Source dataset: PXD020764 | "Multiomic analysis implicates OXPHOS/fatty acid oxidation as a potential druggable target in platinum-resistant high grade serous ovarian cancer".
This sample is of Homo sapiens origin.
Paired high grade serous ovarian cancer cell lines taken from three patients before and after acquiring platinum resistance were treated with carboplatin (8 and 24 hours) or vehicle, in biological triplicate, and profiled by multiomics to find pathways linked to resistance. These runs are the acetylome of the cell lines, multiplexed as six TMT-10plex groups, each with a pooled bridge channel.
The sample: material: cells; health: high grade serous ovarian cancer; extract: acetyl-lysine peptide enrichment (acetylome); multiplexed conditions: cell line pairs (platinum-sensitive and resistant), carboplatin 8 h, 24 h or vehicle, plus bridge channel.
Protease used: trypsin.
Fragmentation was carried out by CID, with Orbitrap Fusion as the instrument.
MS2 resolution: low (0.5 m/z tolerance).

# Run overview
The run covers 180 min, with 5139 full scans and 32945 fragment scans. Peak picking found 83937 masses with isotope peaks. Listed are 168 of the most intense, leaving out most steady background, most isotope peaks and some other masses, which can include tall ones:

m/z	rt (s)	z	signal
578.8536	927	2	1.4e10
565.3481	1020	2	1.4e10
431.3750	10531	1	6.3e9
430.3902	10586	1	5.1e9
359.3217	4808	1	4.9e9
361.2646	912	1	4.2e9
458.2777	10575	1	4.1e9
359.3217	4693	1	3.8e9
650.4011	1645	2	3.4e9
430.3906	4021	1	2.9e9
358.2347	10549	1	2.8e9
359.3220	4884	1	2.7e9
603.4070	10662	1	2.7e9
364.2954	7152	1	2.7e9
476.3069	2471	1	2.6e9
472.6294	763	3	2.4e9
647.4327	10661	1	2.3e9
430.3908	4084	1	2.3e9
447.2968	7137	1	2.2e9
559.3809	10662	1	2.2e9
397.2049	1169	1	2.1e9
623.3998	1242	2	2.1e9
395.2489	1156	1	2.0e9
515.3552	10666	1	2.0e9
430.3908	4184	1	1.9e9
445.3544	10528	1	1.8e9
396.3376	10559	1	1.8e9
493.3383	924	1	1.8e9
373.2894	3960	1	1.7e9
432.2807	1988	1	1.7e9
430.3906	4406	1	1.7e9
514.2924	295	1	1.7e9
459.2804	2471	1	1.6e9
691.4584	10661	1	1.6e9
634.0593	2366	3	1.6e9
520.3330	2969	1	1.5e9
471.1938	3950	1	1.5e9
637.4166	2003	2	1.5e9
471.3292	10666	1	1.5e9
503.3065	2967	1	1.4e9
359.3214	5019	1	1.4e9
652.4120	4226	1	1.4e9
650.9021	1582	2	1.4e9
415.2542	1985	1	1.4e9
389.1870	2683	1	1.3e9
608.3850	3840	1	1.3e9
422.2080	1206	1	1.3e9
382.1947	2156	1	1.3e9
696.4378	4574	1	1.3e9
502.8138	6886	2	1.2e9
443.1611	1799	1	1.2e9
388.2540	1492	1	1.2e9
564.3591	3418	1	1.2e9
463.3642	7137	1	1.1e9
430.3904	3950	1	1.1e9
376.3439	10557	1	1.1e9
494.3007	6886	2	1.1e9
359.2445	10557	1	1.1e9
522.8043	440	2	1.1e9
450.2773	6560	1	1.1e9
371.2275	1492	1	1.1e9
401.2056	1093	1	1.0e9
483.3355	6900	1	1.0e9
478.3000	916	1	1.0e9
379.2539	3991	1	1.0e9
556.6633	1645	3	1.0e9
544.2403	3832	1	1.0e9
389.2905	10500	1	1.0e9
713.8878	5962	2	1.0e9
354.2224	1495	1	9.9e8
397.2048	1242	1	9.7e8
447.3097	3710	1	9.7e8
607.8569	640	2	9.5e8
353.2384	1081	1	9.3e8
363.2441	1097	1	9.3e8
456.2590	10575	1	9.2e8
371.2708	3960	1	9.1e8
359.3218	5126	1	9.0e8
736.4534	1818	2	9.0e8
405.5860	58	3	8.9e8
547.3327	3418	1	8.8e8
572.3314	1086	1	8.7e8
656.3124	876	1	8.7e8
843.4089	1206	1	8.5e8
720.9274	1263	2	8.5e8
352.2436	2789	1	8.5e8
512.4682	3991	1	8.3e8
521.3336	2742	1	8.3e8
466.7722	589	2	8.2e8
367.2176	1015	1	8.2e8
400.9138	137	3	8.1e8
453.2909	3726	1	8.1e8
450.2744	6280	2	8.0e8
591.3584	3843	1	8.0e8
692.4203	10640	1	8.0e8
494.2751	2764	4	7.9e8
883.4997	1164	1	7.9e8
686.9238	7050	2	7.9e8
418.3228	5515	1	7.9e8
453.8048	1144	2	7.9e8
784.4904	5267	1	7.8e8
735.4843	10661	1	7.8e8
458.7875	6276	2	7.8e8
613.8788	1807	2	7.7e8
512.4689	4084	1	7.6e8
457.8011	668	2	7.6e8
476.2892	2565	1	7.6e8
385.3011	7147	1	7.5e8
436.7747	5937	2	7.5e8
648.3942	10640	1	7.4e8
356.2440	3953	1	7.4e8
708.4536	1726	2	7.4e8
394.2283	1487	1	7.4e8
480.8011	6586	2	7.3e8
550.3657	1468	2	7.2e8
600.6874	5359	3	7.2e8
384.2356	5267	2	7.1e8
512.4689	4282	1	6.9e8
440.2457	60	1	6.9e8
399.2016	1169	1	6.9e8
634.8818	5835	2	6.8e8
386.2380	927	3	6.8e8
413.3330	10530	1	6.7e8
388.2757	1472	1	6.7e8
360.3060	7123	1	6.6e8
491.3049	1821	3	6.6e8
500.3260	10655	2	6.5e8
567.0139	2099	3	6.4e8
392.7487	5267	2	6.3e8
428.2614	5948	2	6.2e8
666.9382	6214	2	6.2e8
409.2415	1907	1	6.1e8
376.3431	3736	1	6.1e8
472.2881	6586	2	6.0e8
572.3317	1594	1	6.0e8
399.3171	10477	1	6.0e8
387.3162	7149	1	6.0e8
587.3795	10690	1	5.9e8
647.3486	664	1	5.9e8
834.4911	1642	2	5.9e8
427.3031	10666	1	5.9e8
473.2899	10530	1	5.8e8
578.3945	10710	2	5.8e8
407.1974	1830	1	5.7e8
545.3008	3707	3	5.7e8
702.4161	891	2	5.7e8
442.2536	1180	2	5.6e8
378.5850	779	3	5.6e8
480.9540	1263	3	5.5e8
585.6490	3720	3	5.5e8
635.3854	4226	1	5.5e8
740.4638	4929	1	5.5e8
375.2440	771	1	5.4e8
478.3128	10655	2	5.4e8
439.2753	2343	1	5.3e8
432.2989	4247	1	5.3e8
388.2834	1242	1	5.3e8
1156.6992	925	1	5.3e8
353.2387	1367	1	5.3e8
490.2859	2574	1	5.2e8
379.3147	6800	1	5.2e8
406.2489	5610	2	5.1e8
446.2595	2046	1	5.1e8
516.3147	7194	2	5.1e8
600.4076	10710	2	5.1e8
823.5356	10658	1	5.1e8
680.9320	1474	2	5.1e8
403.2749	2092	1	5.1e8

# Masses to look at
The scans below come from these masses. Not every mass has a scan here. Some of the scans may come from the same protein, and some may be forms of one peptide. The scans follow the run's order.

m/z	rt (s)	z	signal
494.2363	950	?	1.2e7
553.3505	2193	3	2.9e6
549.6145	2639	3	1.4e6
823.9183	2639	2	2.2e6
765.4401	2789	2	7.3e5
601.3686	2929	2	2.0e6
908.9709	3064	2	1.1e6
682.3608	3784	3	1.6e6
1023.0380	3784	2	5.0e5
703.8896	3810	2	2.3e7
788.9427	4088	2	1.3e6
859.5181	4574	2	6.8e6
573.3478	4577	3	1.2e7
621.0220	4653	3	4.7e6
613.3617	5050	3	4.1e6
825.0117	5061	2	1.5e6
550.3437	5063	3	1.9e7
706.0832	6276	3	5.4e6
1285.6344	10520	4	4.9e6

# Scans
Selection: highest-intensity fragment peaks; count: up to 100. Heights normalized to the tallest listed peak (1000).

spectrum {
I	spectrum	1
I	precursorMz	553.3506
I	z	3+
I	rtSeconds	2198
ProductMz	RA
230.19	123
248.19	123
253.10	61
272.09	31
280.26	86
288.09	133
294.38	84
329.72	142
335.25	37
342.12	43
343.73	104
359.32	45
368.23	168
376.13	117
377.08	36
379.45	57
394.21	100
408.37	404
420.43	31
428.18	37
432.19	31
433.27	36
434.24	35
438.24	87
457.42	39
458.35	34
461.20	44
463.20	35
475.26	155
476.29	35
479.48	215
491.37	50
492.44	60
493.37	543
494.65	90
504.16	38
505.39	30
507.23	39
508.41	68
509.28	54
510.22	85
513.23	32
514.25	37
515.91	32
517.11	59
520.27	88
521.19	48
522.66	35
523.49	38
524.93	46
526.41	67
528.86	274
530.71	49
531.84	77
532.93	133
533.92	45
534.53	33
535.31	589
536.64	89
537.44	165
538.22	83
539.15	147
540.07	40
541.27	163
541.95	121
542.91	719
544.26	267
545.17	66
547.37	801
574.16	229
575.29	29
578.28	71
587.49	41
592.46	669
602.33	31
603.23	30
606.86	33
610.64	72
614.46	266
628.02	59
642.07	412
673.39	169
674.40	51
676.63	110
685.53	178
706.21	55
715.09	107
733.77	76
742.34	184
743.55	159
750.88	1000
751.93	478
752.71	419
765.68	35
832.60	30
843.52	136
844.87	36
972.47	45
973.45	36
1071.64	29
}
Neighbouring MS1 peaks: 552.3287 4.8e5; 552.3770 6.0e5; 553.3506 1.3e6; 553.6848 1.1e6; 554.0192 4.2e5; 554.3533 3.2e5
Candidate peptides:
1) (+229.16)-K(+229.16)VEK(+42.01)VVVSNR | 0.99
Peak identities:
* 288.09 = y5++
* 294.38 = b1++
* 343.73 = b2++
* 376.13 = y3
* 377.08 = y3 isotope
* 408.37 = b3++
* 475.26 = y4
* 476.29 = y4 isotope
* 493.37 = b4++
* 536.64 = y9++
* 542.91 = b5++
* 547.37 = prec-H2O+++
* 574.16 = y5
* 575.29 = y5 isotope
* 587.49 = b1
* 592.46 = b6++
* 642.07 = b7++
* 673.39 = y6
* 674.40 = y6 isotope
* 676.63 = b8-H2O++
* 685.53 = b8++
* 742.34 = b9++
* 843.52 = y7
* 972.47 = y8
* 1071.64 = y9

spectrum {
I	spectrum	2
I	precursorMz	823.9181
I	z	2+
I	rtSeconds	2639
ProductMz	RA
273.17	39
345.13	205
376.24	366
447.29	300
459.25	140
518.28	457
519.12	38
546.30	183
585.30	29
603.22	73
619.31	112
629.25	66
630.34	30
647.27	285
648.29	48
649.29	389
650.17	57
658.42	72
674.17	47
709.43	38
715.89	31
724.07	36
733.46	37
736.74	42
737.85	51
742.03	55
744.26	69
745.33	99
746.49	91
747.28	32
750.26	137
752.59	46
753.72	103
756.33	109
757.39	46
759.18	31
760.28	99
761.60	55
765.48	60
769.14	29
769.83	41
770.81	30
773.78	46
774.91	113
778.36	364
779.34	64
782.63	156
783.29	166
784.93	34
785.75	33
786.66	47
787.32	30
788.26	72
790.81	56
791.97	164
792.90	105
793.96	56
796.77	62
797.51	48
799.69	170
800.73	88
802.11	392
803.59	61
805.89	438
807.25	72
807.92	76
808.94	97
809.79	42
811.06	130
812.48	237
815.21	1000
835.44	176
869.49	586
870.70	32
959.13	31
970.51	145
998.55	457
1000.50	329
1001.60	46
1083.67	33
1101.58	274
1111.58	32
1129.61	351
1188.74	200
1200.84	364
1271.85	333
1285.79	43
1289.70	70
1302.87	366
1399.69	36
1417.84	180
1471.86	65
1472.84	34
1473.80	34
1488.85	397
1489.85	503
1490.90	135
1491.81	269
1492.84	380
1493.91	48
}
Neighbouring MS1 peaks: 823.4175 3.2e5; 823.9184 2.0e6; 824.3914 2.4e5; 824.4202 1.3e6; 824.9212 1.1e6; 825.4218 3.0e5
Candidate peptides:
1) (+229.16)-DNSTMGYMAAK(+229.16) | 0.99
Peak identities:
* 345.13 = b1
* 376.24 = y1
* 447.29 = y2
* 459.25 = b2
* 518.28 = y3 or a3
* 546.30 = b3
* 619.31 = a4
* 629.25 = b4-H2O
* 647.27 = b4
* 648.29 = b4 isotope
* 649.29 = y4
* 650.17 = y4 isotope
* 760.28 = b5-H2O
* 778.36 = b5
* 779.34 = b5 isotope
* 812.48 = y5
* 815.21 = prec-H2O++
* 835.44 = b6
* 869.49 = y6
* 970.51 = a7
* 998.55 = b7
* 1000.50 = y7
* 1001.60 = y7 isotope
* 1083.67 = y8-H2O
* 1101.58 = y8
* 1111.58 = b8-H2O
* 1129.61 = b8
* 1188.74 = y9
* 1302.87 = y10

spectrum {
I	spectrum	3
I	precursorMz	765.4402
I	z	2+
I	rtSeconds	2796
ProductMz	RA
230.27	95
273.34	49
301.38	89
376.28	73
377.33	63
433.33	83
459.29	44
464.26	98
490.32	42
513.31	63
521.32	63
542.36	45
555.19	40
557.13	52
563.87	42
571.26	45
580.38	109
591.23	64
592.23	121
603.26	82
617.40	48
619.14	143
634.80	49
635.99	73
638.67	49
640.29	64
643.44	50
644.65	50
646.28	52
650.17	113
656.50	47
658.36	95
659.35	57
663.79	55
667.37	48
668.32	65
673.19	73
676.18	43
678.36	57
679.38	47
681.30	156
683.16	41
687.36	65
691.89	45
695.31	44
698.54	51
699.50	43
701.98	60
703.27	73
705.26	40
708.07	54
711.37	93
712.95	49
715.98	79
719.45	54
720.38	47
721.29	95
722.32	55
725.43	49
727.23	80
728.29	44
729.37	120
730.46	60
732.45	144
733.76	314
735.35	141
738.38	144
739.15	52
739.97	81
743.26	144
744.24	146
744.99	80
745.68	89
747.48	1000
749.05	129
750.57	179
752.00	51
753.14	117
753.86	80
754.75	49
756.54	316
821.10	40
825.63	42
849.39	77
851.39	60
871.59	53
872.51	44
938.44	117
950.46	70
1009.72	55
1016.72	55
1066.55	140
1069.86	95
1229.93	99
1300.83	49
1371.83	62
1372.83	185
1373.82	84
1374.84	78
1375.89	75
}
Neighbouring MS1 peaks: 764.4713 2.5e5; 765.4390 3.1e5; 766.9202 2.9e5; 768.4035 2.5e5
Candidate peptides:
1) (+229.16)-AYGASK(+42.01)TFGK(+229.16) | 0.99
Peak identities:
* 301.38 = b1
* 376.28 = y1
* 433.33 = y2
* 464.26 = b2
* 521.32 = b3
* 580.38 = y3
* 592.23 = b4
* 681.30 = y4
* 756.54 = prec-H2O++
* 849.39 = b6
* 851.39 = y5
* 938.44 = y6
* 950.46 = b7
* 1066.55 = y8

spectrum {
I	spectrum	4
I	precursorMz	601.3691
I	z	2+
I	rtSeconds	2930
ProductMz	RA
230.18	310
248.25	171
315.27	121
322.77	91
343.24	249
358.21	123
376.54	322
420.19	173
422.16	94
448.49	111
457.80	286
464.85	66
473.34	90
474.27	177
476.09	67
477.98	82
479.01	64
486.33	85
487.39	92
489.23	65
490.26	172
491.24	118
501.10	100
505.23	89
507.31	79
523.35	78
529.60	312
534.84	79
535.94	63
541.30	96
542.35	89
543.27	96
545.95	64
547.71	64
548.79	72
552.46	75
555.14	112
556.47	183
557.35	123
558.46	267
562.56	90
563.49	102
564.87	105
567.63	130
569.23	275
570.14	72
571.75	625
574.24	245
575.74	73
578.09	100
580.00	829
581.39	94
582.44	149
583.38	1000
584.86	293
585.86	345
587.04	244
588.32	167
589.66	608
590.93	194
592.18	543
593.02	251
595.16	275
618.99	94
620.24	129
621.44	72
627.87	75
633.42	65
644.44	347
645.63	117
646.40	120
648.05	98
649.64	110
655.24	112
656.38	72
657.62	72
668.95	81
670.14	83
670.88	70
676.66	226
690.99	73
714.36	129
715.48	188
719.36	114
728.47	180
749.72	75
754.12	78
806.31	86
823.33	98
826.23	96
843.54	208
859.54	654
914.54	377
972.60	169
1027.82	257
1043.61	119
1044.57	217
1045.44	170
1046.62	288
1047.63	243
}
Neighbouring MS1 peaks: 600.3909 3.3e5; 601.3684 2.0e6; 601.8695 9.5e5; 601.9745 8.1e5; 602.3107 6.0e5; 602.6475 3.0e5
Candidate peptides:
1) (+229.16)-IMK(+42.01)AQALR | 0.99
Peak identities:
* 315.27 = a1
* 343.24 = b1
* 474.27 = b2
* 487.39 = y4
* 541.30 = y5-NH3
* 558.46 = y5
* 592.18 = prec-H2O++
* 644.44 = b3
* 645.63 = b3 isotope
* 715.48 = b4
* 728.47 = y6
* 843.54 = b5
* 859.54 = y7
* 914.54 = b6

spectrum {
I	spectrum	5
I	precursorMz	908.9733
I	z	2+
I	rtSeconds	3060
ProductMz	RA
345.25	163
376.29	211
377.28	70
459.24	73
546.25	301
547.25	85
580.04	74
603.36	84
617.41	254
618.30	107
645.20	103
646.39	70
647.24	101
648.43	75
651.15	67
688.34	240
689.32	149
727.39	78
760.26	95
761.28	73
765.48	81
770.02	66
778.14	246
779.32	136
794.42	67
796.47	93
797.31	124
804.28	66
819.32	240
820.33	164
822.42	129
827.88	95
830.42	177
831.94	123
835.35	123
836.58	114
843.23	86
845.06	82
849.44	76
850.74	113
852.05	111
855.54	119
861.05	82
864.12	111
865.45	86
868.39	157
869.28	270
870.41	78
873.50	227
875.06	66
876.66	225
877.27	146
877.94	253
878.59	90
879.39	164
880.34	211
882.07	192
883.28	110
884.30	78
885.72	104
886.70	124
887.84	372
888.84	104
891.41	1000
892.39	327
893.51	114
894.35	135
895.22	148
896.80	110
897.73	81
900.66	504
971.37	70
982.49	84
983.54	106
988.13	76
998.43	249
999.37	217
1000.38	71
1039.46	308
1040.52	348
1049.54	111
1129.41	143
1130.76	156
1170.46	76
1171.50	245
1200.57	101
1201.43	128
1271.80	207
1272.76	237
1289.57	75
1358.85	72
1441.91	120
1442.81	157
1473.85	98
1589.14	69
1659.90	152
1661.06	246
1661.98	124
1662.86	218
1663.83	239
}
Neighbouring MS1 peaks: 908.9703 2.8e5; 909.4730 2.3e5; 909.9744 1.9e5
Compared with scan 2, this peptide measures about 170.11 Da heavier. The peaks in common include scan 2's b1, b2, b4, b5, b6, b7, b8 and y1. Shifted by that mass: scan 2's y2 to 617.41 (y3 here), y4 to 819.32 (y5 here), y5 to 982.49 (y6 here), y6 to 1039.46 (y7 here), y7 to 1170.46 (y8 here).
Candidate peptides:
1) (+229.16)-DNSTMGYMAAK(+42.01)K(+229.16) | 0.99
Peak identities:
* 345.25 = b1
* 376.29 = y1
* 377.28 = y1 isotope
* 459.24 = b2
* 546.25 = b3 or y2
* 617.41 = y3
* 618.30 = y3 isotope
* 647.24 = b4
* 688.34 = y4
* 760.26 = b5-H2O
* 778.14 = b5
* 779.32 = b5 isotope
* 819.32 = y5
* 820.33 = y5 isotope
* 835.35 = b6
* 982.49 = y6
* 998.43 = b7
* 1039.46 = y7
* 1129.41 = b8
* 1170.46 = y8
* 1200.57 = b9
* 1271.80 = y9
* 1358.85 = y10

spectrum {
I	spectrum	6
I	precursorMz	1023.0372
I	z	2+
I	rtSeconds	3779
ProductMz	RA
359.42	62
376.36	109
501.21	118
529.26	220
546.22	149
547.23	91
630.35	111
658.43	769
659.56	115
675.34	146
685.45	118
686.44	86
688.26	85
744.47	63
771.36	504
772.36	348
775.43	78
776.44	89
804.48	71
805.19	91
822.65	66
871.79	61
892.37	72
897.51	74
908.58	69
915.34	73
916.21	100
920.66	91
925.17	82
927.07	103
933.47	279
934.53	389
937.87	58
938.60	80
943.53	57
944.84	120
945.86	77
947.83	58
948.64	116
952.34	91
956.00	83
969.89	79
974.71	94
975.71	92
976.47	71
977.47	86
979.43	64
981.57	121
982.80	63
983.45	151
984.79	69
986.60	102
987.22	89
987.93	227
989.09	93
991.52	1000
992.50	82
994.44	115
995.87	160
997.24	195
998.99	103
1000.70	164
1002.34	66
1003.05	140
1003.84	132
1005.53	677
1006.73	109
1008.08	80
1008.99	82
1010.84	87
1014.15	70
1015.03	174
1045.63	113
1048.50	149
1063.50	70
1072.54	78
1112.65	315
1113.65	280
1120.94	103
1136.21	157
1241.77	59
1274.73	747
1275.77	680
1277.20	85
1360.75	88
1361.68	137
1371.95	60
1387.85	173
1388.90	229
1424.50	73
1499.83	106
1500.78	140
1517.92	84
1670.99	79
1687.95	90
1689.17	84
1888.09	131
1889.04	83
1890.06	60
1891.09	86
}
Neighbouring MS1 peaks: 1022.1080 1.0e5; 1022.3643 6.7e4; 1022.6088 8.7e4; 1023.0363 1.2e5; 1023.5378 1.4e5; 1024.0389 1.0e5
Candidate peptides:
1) (+229.16)-EGLELPEDEEEK(+42.01)K(+229.16) | 0.99
Peak identities:
* 376.36 = y1
* 501.21 = a3
* 529.26 = b3
* 546.22 = y2
* 630.35 = a4
* 658.43 = b4
* 659.56 = b4 isotope
* 675.34 = y3
* 771.36 = b5
* 804.48 = y4
* 915.34 = y5-H2O
* 933.47 = y5
* 979.43 = b7-H2O
* 1014.15 = prec-H2O++
* 1048.50 = y6
* 1112.65 = b8
* 1113.65 = b8 isotope
* 1241.77 = b9
* 1274.73 = y8
* 1275.77 = y8 isotope
* 1387.85 = y9
* 1499.83 = b11 or y10-NH3

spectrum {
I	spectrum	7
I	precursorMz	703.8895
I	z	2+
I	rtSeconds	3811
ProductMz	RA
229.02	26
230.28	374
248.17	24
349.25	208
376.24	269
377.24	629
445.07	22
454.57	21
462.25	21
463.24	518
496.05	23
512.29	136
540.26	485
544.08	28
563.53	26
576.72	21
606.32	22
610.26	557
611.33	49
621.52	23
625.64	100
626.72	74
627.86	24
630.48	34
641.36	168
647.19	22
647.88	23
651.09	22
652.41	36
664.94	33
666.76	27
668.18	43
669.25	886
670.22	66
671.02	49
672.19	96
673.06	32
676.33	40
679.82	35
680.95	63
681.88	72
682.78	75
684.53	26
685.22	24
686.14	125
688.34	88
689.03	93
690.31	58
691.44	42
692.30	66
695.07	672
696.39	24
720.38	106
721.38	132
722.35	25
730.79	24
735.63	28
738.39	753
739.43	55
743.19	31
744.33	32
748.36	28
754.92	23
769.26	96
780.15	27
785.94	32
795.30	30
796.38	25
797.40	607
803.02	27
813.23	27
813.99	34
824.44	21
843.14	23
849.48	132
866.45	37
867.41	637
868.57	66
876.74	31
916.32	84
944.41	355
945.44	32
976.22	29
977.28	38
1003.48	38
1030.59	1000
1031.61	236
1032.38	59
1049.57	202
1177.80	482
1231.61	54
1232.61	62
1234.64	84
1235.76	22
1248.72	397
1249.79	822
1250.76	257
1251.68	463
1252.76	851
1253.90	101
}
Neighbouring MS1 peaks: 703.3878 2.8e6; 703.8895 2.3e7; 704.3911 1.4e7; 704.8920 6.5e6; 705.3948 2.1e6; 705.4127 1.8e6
Candidate peptides:
1) (+229.16)-FYEQFSK(+229.16) | 0.99
Peak identities:
* 349.25 = a1
* 376.24 = y1
* 377.24 = b1
* 463.24 = y2
* 512.29 = a2
* 540.26 = b2
* 610.26 = y3
* 611.33 = y3 isotope
* 641.36 = a3
* 669.25 = b3
* 670.22 = b3 isotope
* 695.07 = prec-H2O++
* 720.38 = y4-H2O
* 721.38 = y4-NH3
* 722.35 = y4-NH3 isotope
* 738.39 = y4
* 739.43 = y4 isotope
* 797.40 = b4
* 849.48 = y5-H2O
* 867.41 = y5
* 868.57 = y5 isotope
* 944.41 = b5
* 945.44 = b5 isotope
* 1003.48 = a6
* 1030.59 = y6
* 1031.61 = y6 isotope

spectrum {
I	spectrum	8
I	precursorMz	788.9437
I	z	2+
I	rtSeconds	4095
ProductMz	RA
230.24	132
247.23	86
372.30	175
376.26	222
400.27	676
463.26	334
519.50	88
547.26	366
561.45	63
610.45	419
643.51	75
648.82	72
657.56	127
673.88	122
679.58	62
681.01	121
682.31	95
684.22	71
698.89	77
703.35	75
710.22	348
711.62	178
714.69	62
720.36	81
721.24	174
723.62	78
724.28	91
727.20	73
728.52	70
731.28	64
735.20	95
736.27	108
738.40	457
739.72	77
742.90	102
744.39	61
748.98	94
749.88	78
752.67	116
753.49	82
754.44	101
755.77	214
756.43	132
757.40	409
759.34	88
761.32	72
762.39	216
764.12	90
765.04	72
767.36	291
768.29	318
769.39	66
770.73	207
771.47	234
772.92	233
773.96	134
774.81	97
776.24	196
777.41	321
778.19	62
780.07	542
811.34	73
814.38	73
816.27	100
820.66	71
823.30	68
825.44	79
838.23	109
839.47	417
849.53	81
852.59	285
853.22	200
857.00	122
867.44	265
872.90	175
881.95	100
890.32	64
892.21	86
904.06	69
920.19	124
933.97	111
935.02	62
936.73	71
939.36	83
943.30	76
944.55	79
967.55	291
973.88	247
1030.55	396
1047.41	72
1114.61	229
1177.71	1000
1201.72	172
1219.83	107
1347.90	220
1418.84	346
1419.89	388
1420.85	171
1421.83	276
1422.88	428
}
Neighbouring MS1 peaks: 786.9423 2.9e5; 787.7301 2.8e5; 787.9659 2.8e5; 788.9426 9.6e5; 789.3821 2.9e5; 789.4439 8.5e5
Against scan 7, this peptide measures about 170.11 Da heavier. Recurring here: scan 7's y1, y2, y3, y4, y5 and y6. Shifted by that mass: scan 7's b1 to 547.26 (b2 here), b2 to 710.22 (b3 here), b3 to 839.47 (b4 here), b4 to 967.55 (b5 here), b5 to 1114.61 (b6 here).
Candidate peptides:
1) (+229.16)-K(+42.01)FYEQFSK(+229.16) | 0.99
Peak identities:
* 372.30 = a1
* 376.26 = y1
* 400.27 = b1
* 463.26 = y2
* 547.26 = b2
* 610.45 = y3
* 710.22 = b3
* 738.40 = y4
* 780.07 = prec-H2O++
* 839.47 = b4
* 867.44 = y5
* 967.55 = b5
* 1030.55 = y6
* 1114.61 = b6
* 1177.71 = y7
* 1201.72 = b7

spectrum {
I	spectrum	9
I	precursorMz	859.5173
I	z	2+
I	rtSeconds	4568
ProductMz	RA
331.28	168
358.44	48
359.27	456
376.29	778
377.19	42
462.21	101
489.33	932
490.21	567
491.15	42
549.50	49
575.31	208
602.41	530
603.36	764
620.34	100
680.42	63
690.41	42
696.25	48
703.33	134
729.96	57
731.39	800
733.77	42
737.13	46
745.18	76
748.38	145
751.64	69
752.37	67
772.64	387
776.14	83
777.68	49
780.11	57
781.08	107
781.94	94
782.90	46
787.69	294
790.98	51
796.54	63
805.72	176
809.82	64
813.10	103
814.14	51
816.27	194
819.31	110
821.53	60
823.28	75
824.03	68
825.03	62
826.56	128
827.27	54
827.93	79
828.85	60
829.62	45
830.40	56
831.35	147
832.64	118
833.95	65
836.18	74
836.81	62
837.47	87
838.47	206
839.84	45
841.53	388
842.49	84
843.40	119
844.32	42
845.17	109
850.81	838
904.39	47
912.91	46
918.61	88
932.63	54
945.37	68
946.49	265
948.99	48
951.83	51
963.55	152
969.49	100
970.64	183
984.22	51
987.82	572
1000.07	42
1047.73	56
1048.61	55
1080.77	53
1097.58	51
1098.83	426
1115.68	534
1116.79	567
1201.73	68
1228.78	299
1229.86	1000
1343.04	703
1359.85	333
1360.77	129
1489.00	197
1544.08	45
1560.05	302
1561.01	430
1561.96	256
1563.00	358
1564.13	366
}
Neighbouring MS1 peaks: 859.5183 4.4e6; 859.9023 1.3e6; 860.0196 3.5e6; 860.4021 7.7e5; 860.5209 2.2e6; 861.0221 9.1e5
Candidate peptides:
1) (+229.16)-EMLQQSK(+42.01)ILK(+229.16) | 0.99
Peak identities:
* 331.28 = a1
* 359.27 = b1
* 376.29 = y1
* 377.19 = y1 isotope
* 462.21 = a2
* 489.33 = y2
* 575.31 = a3
* 602.41 = y3
* 603.36 = b3
* 680.42 = y9++
* 703.33 = a4
* 731.39 = b4
* 772.64 = y4
* 850.81 = prec-H2O++
* 946.49 = b6
* 970.64 = y6-NH3
* 987.82 = y6
* 1115.68 = y7
* 1201.73 = a8
* 1228.78 = y8
* 1359.85 = y9
* 1360.77 = y9 isotope

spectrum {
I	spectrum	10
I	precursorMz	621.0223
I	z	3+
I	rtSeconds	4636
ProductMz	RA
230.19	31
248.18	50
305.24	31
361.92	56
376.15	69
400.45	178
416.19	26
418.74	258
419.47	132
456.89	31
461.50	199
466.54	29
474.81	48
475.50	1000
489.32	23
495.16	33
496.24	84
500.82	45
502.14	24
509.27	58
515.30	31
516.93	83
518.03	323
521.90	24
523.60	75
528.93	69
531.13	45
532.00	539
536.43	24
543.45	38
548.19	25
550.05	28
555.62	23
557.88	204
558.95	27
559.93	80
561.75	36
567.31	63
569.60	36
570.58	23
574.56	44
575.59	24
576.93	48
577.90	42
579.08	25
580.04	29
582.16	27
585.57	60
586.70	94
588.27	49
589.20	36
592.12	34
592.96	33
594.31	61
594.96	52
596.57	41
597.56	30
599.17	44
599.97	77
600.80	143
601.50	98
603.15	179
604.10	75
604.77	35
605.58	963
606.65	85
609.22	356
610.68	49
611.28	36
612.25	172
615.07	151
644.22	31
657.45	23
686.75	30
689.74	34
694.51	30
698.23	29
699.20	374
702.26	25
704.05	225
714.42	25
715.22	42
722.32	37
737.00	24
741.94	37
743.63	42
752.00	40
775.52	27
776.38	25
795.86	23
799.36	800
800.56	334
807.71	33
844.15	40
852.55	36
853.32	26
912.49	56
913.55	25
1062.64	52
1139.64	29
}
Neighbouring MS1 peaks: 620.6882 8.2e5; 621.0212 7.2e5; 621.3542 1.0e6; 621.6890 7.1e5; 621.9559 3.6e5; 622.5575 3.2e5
Candidate peptides:
1) (+229.16)-ELHINLIPNK(+42.01)QDR | 0.99
Peak identities:
* 400.45 = y6++
* 418.74 = b5++
* 475.50 = b6++
* 532.00 = b7++
* 588.27 = y4
* 609.22 = b3
* 615.07 = prec-H2O+++
* 702.26 = y5
* 799.36 = y6
* 912.49 = y7
* 913.55 = y7 isotope
* 1062.64 = b7
* 1139.64 = y9

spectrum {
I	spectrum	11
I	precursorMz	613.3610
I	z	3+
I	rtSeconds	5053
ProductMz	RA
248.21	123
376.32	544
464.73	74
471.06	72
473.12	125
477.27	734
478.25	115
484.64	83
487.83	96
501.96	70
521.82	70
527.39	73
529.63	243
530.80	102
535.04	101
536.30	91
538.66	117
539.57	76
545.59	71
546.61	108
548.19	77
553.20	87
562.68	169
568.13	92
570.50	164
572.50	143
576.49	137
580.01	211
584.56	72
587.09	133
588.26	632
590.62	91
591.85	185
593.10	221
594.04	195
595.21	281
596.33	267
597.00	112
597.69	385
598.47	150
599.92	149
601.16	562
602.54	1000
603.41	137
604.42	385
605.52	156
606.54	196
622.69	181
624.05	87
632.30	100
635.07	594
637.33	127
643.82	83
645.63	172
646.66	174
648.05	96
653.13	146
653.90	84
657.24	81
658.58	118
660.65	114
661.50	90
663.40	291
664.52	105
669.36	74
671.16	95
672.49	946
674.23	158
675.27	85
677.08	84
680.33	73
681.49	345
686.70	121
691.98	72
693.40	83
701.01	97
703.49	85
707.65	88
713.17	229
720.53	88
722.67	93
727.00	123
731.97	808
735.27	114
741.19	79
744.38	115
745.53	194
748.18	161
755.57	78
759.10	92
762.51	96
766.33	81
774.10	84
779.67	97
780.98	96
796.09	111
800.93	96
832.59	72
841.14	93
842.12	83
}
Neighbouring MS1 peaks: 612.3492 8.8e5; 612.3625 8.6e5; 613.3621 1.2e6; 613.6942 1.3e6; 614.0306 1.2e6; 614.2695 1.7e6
Candidate peptides:
1) (+229.16)-EFEGK(+42.01)TLVSVTK(+229.16) | 0.95
Peak identities:
* 376.32 = y1
* 477.27 = y2
* 576.49 = y3
* 588.26 = b8++
* 602.54 = y9++
* 635.07 = b3
* 663.40 = y4
* 664.52 = y4 isotope
* 672.49 = b10-H2O++
* 681.49 = b10++
* 731.97 = b11++
* 762.51 = y5

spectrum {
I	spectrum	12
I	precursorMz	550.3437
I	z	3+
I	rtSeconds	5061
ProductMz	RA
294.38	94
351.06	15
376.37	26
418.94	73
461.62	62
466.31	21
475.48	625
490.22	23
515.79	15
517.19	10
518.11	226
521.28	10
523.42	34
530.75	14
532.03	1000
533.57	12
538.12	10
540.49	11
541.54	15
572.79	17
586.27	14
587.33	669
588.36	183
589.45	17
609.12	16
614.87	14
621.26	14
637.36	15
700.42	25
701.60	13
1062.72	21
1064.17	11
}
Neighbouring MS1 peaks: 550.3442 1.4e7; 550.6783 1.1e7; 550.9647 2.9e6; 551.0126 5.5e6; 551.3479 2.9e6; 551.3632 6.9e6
Relative to scan 10, this peptide measures about 212.04 Da lighter. The peaks in common include scan 10's b5++, b6++, b7 and b7++. Shifted by that mass, divided by the ion's charge: scan 10's y4 to 376.37 (y1 here), y5 to 490.22 (y2 here), y6 to 587.33 (y3 here), y6++ to 294.38 (y3++ here), y7 to 700.42 (y4 here).
Candidate peptides:
1) (+229.16)-ELHINLIPNK(+229.16) | 0.99
Peak identities:
* 294.38 = y3++
* 376.37 = y1
* 418.94 = b5++
* 466.31 = b6-H2O++
* 475.48 = b6++
* 490.22 = y2
* 532.03 = b7++
* 587.33 = y3
* 588.36 = y3 isotope
* 700.42 = y4
* 701.60 = y4 isotope
* 1062.72 = b7

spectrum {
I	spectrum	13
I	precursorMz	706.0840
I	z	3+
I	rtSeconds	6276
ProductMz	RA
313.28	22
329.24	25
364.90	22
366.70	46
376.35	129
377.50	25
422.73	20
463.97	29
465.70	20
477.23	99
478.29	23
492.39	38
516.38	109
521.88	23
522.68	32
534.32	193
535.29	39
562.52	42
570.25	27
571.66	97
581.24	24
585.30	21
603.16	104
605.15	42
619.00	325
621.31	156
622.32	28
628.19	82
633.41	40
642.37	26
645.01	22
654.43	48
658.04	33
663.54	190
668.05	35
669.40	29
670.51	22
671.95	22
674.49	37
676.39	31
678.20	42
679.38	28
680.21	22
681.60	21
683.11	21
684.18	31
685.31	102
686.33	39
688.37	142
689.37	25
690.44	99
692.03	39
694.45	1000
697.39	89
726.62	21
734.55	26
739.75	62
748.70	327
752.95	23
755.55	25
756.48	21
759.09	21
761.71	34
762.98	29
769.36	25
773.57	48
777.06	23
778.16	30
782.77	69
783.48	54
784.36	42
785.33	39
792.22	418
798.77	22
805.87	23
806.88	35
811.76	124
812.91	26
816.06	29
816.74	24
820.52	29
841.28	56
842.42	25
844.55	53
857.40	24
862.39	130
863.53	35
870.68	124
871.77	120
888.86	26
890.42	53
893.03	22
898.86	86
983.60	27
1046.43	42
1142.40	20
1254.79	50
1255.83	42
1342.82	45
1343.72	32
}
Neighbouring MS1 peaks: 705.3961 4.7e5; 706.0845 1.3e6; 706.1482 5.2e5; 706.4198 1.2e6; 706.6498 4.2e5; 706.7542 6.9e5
Candidate peptides:
1) (+229.16)-ADLINNLGTIAK(+42.01)SGTK(+229.16) | 0.99
Peak identities:
* 376.35 = y1
* 377.50 = y1 isotope
* 477.23 = y2
* 478.29 = y2 isotope
* 516.38 = y3-H2O
* 534.32 = y3
* 535.29 = y3 isotope
* 571.66 = b9++
* 619.00 = b10-H2O++
* 621.31 = y4
* 622.32 = y4 isotope
* 628.19 = b10++
* 642.37 = b4
* 663.54 = b11++
* 748.70 = b12++
* 792.22 = b13++
* 811.76 = b14-H2O++ or b14-NH3++
* 862.39 = y6
* 863.53 = y6 isotope
* 870.68 = b6 or b15++
* 983.60 = b7
* 1254.79 = b10
* 1255.83 = b10 isotope

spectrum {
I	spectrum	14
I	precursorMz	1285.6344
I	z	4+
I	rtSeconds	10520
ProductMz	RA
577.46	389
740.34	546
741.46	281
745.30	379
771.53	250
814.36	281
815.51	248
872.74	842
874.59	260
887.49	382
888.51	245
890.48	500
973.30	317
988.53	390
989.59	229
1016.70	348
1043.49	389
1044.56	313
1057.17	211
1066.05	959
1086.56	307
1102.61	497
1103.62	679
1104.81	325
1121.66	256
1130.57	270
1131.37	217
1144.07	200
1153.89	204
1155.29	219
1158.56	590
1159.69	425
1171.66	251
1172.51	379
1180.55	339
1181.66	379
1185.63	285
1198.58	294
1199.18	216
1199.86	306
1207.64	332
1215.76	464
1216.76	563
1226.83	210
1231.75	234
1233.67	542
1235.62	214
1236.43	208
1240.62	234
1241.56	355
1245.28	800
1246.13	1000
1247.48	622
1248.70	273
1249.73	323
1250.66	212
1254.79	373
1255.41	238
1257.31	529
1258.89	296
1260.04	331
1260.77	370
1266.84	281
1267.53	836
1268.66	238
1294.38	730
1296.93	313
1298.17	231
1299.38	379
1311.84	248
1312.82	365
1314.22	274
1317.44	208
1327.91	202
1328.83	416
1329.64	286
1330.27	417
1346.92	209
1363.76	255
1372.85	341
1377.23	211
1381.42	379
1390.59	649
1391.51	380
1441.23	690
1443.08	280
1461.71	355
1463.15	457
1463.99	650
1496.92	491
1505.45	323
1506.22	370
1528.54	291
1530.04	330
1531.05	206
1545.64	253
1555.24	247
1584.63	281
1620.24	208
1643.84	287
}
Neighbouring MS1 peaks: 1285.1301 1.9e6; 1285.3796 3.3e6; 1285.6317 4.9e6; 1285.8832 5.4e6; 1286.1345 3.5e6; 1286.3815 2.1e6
Candidate peptides:
1) (+229.16)-PEETQTQDQPMEEEEVETFAFQAEIAQLMSLIINTFYSNK(+229.16) as its M+2 isotope | 0.65
2) (+229.16)-PEETQTQDQPMEEEEVETFAFQAEIAQLMSLIIN(+0.98)TFYSNK(+229.16) as its M+1 isotope | 0.10
A deamidated peptide is hard to tell from a heavier isotope of the unmodified one.
Peak identities for the first candidate:
* 577.46 = y3
* 740.34 = y4
* 741.46 = y4 isotope
* 814.36 = b5
* 887.49 = y5
* 888.51 = y5 isotope
* 988.53 = y6
* 989.59 = y6 isotope
* 1043.49 = b7
* 1044.56 = b7 isotope
* 1102.61 = y7
* 1130.57 = a8
* 1158.56 = b8
* 1159.69 = b8 isotope
* 1215.76 = y8
* 1328.83 = y9
* 1329.64 = y9 isotope
* 1643.84 = b12

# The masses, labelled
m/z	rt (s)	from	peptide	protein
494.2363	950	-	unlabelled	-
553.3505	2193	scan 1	(+229.16)-K(+229.16)VEK(+42.01)VVVSNR	HSP90AA1
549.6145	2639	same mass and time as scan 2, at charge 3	(+229.16)-DNSTMGYMAAK(+229.16)	HSP90AA1
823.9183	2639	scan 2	(+229.16)-DNSTMGYMAAK(+229.16)	HSP90AA1
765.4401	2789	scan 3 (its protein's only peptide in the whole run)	(+229.16)-AYGASK(+42.01)TFGK(+229.16)	RPA1 (rests on one peptide)
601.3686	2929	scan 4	(+229.16)-IMK(+42.01)AQALR	HSP90AA1 (or a close relative)
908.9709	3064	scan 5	(+229.16)-DNSTMGYMAAK(+42.01)K(+229.16)	HSP90AA1
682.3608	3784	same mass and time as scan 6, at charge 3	(+229.16)-EGLELPEDEEEK(+42.01)K(+229.16)	HSP90AA1 (or a close relative)
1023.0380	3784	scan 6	(+229.16)-EGLELPEDEEEK(+42.01)K(+229.16)	HSP90AA1 (or a close relative)
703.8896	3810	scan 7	(+229.16)-FYEQFSK(+229.16)	HSP90AA1
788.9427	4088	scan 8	(+229.16)-K(+42.01)FYEQFSK(+229.16)	HSP90AA1
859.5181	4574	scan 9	(+229.16)-EMLQQSK(+42.01)ILK(+229.16)	HSP90AA1 (or a close relative)
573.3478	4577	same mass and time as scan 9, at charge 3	(+229.16)-EMLQQSK(+42.01)ILK(+229.16)	HSP90AA1 (or a close relative)
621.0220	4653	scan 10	(+229.16)-ELHINLIPNK(+42.01)QDR	HSP90AA1
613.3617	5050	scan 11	(+229.16)-EFEGK(+42.01)TLVSVTK(+229.16)	HSP90AA1 (or a close relative)
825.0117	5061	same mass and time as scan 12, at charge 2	(+229.16)-ELHINLIPNK(+229.16)	HSP90AA1 (or a close relative)
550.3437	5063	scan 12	(+229.16)-ELHINLIPNK(+229.16)	HSP90AA1 (or a close relative)
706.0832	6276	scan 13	(+229.16)-ADLINNLGTIAK(+42.01)SGTK(+229.16)	HSP90AA1 (or a close relative)
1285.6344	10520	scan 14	(+229.16)-PEETQTQDQPMEEEEVETFAFQAEIAQLMSLIINTFYSNK(+229.16) as its M+2 isotope (uncertain)	HSP90AA1 (or a close relative), if the peptide is right

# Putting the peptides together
- Scans 1, 2, 4, 5, 6, 7, 8, 9, 10, 11, 12 and 13: 12 peptides of Heat shock protein HSP 90-alpha (HSP90AA1, P07900). These scans cover residues 75-87, 101-116, 401-410, 436-443, 535-559, 582-591 and 613-632 of its 732 residues. 6 of the peptides could also come from a close relative. Scan 14 may belong here too.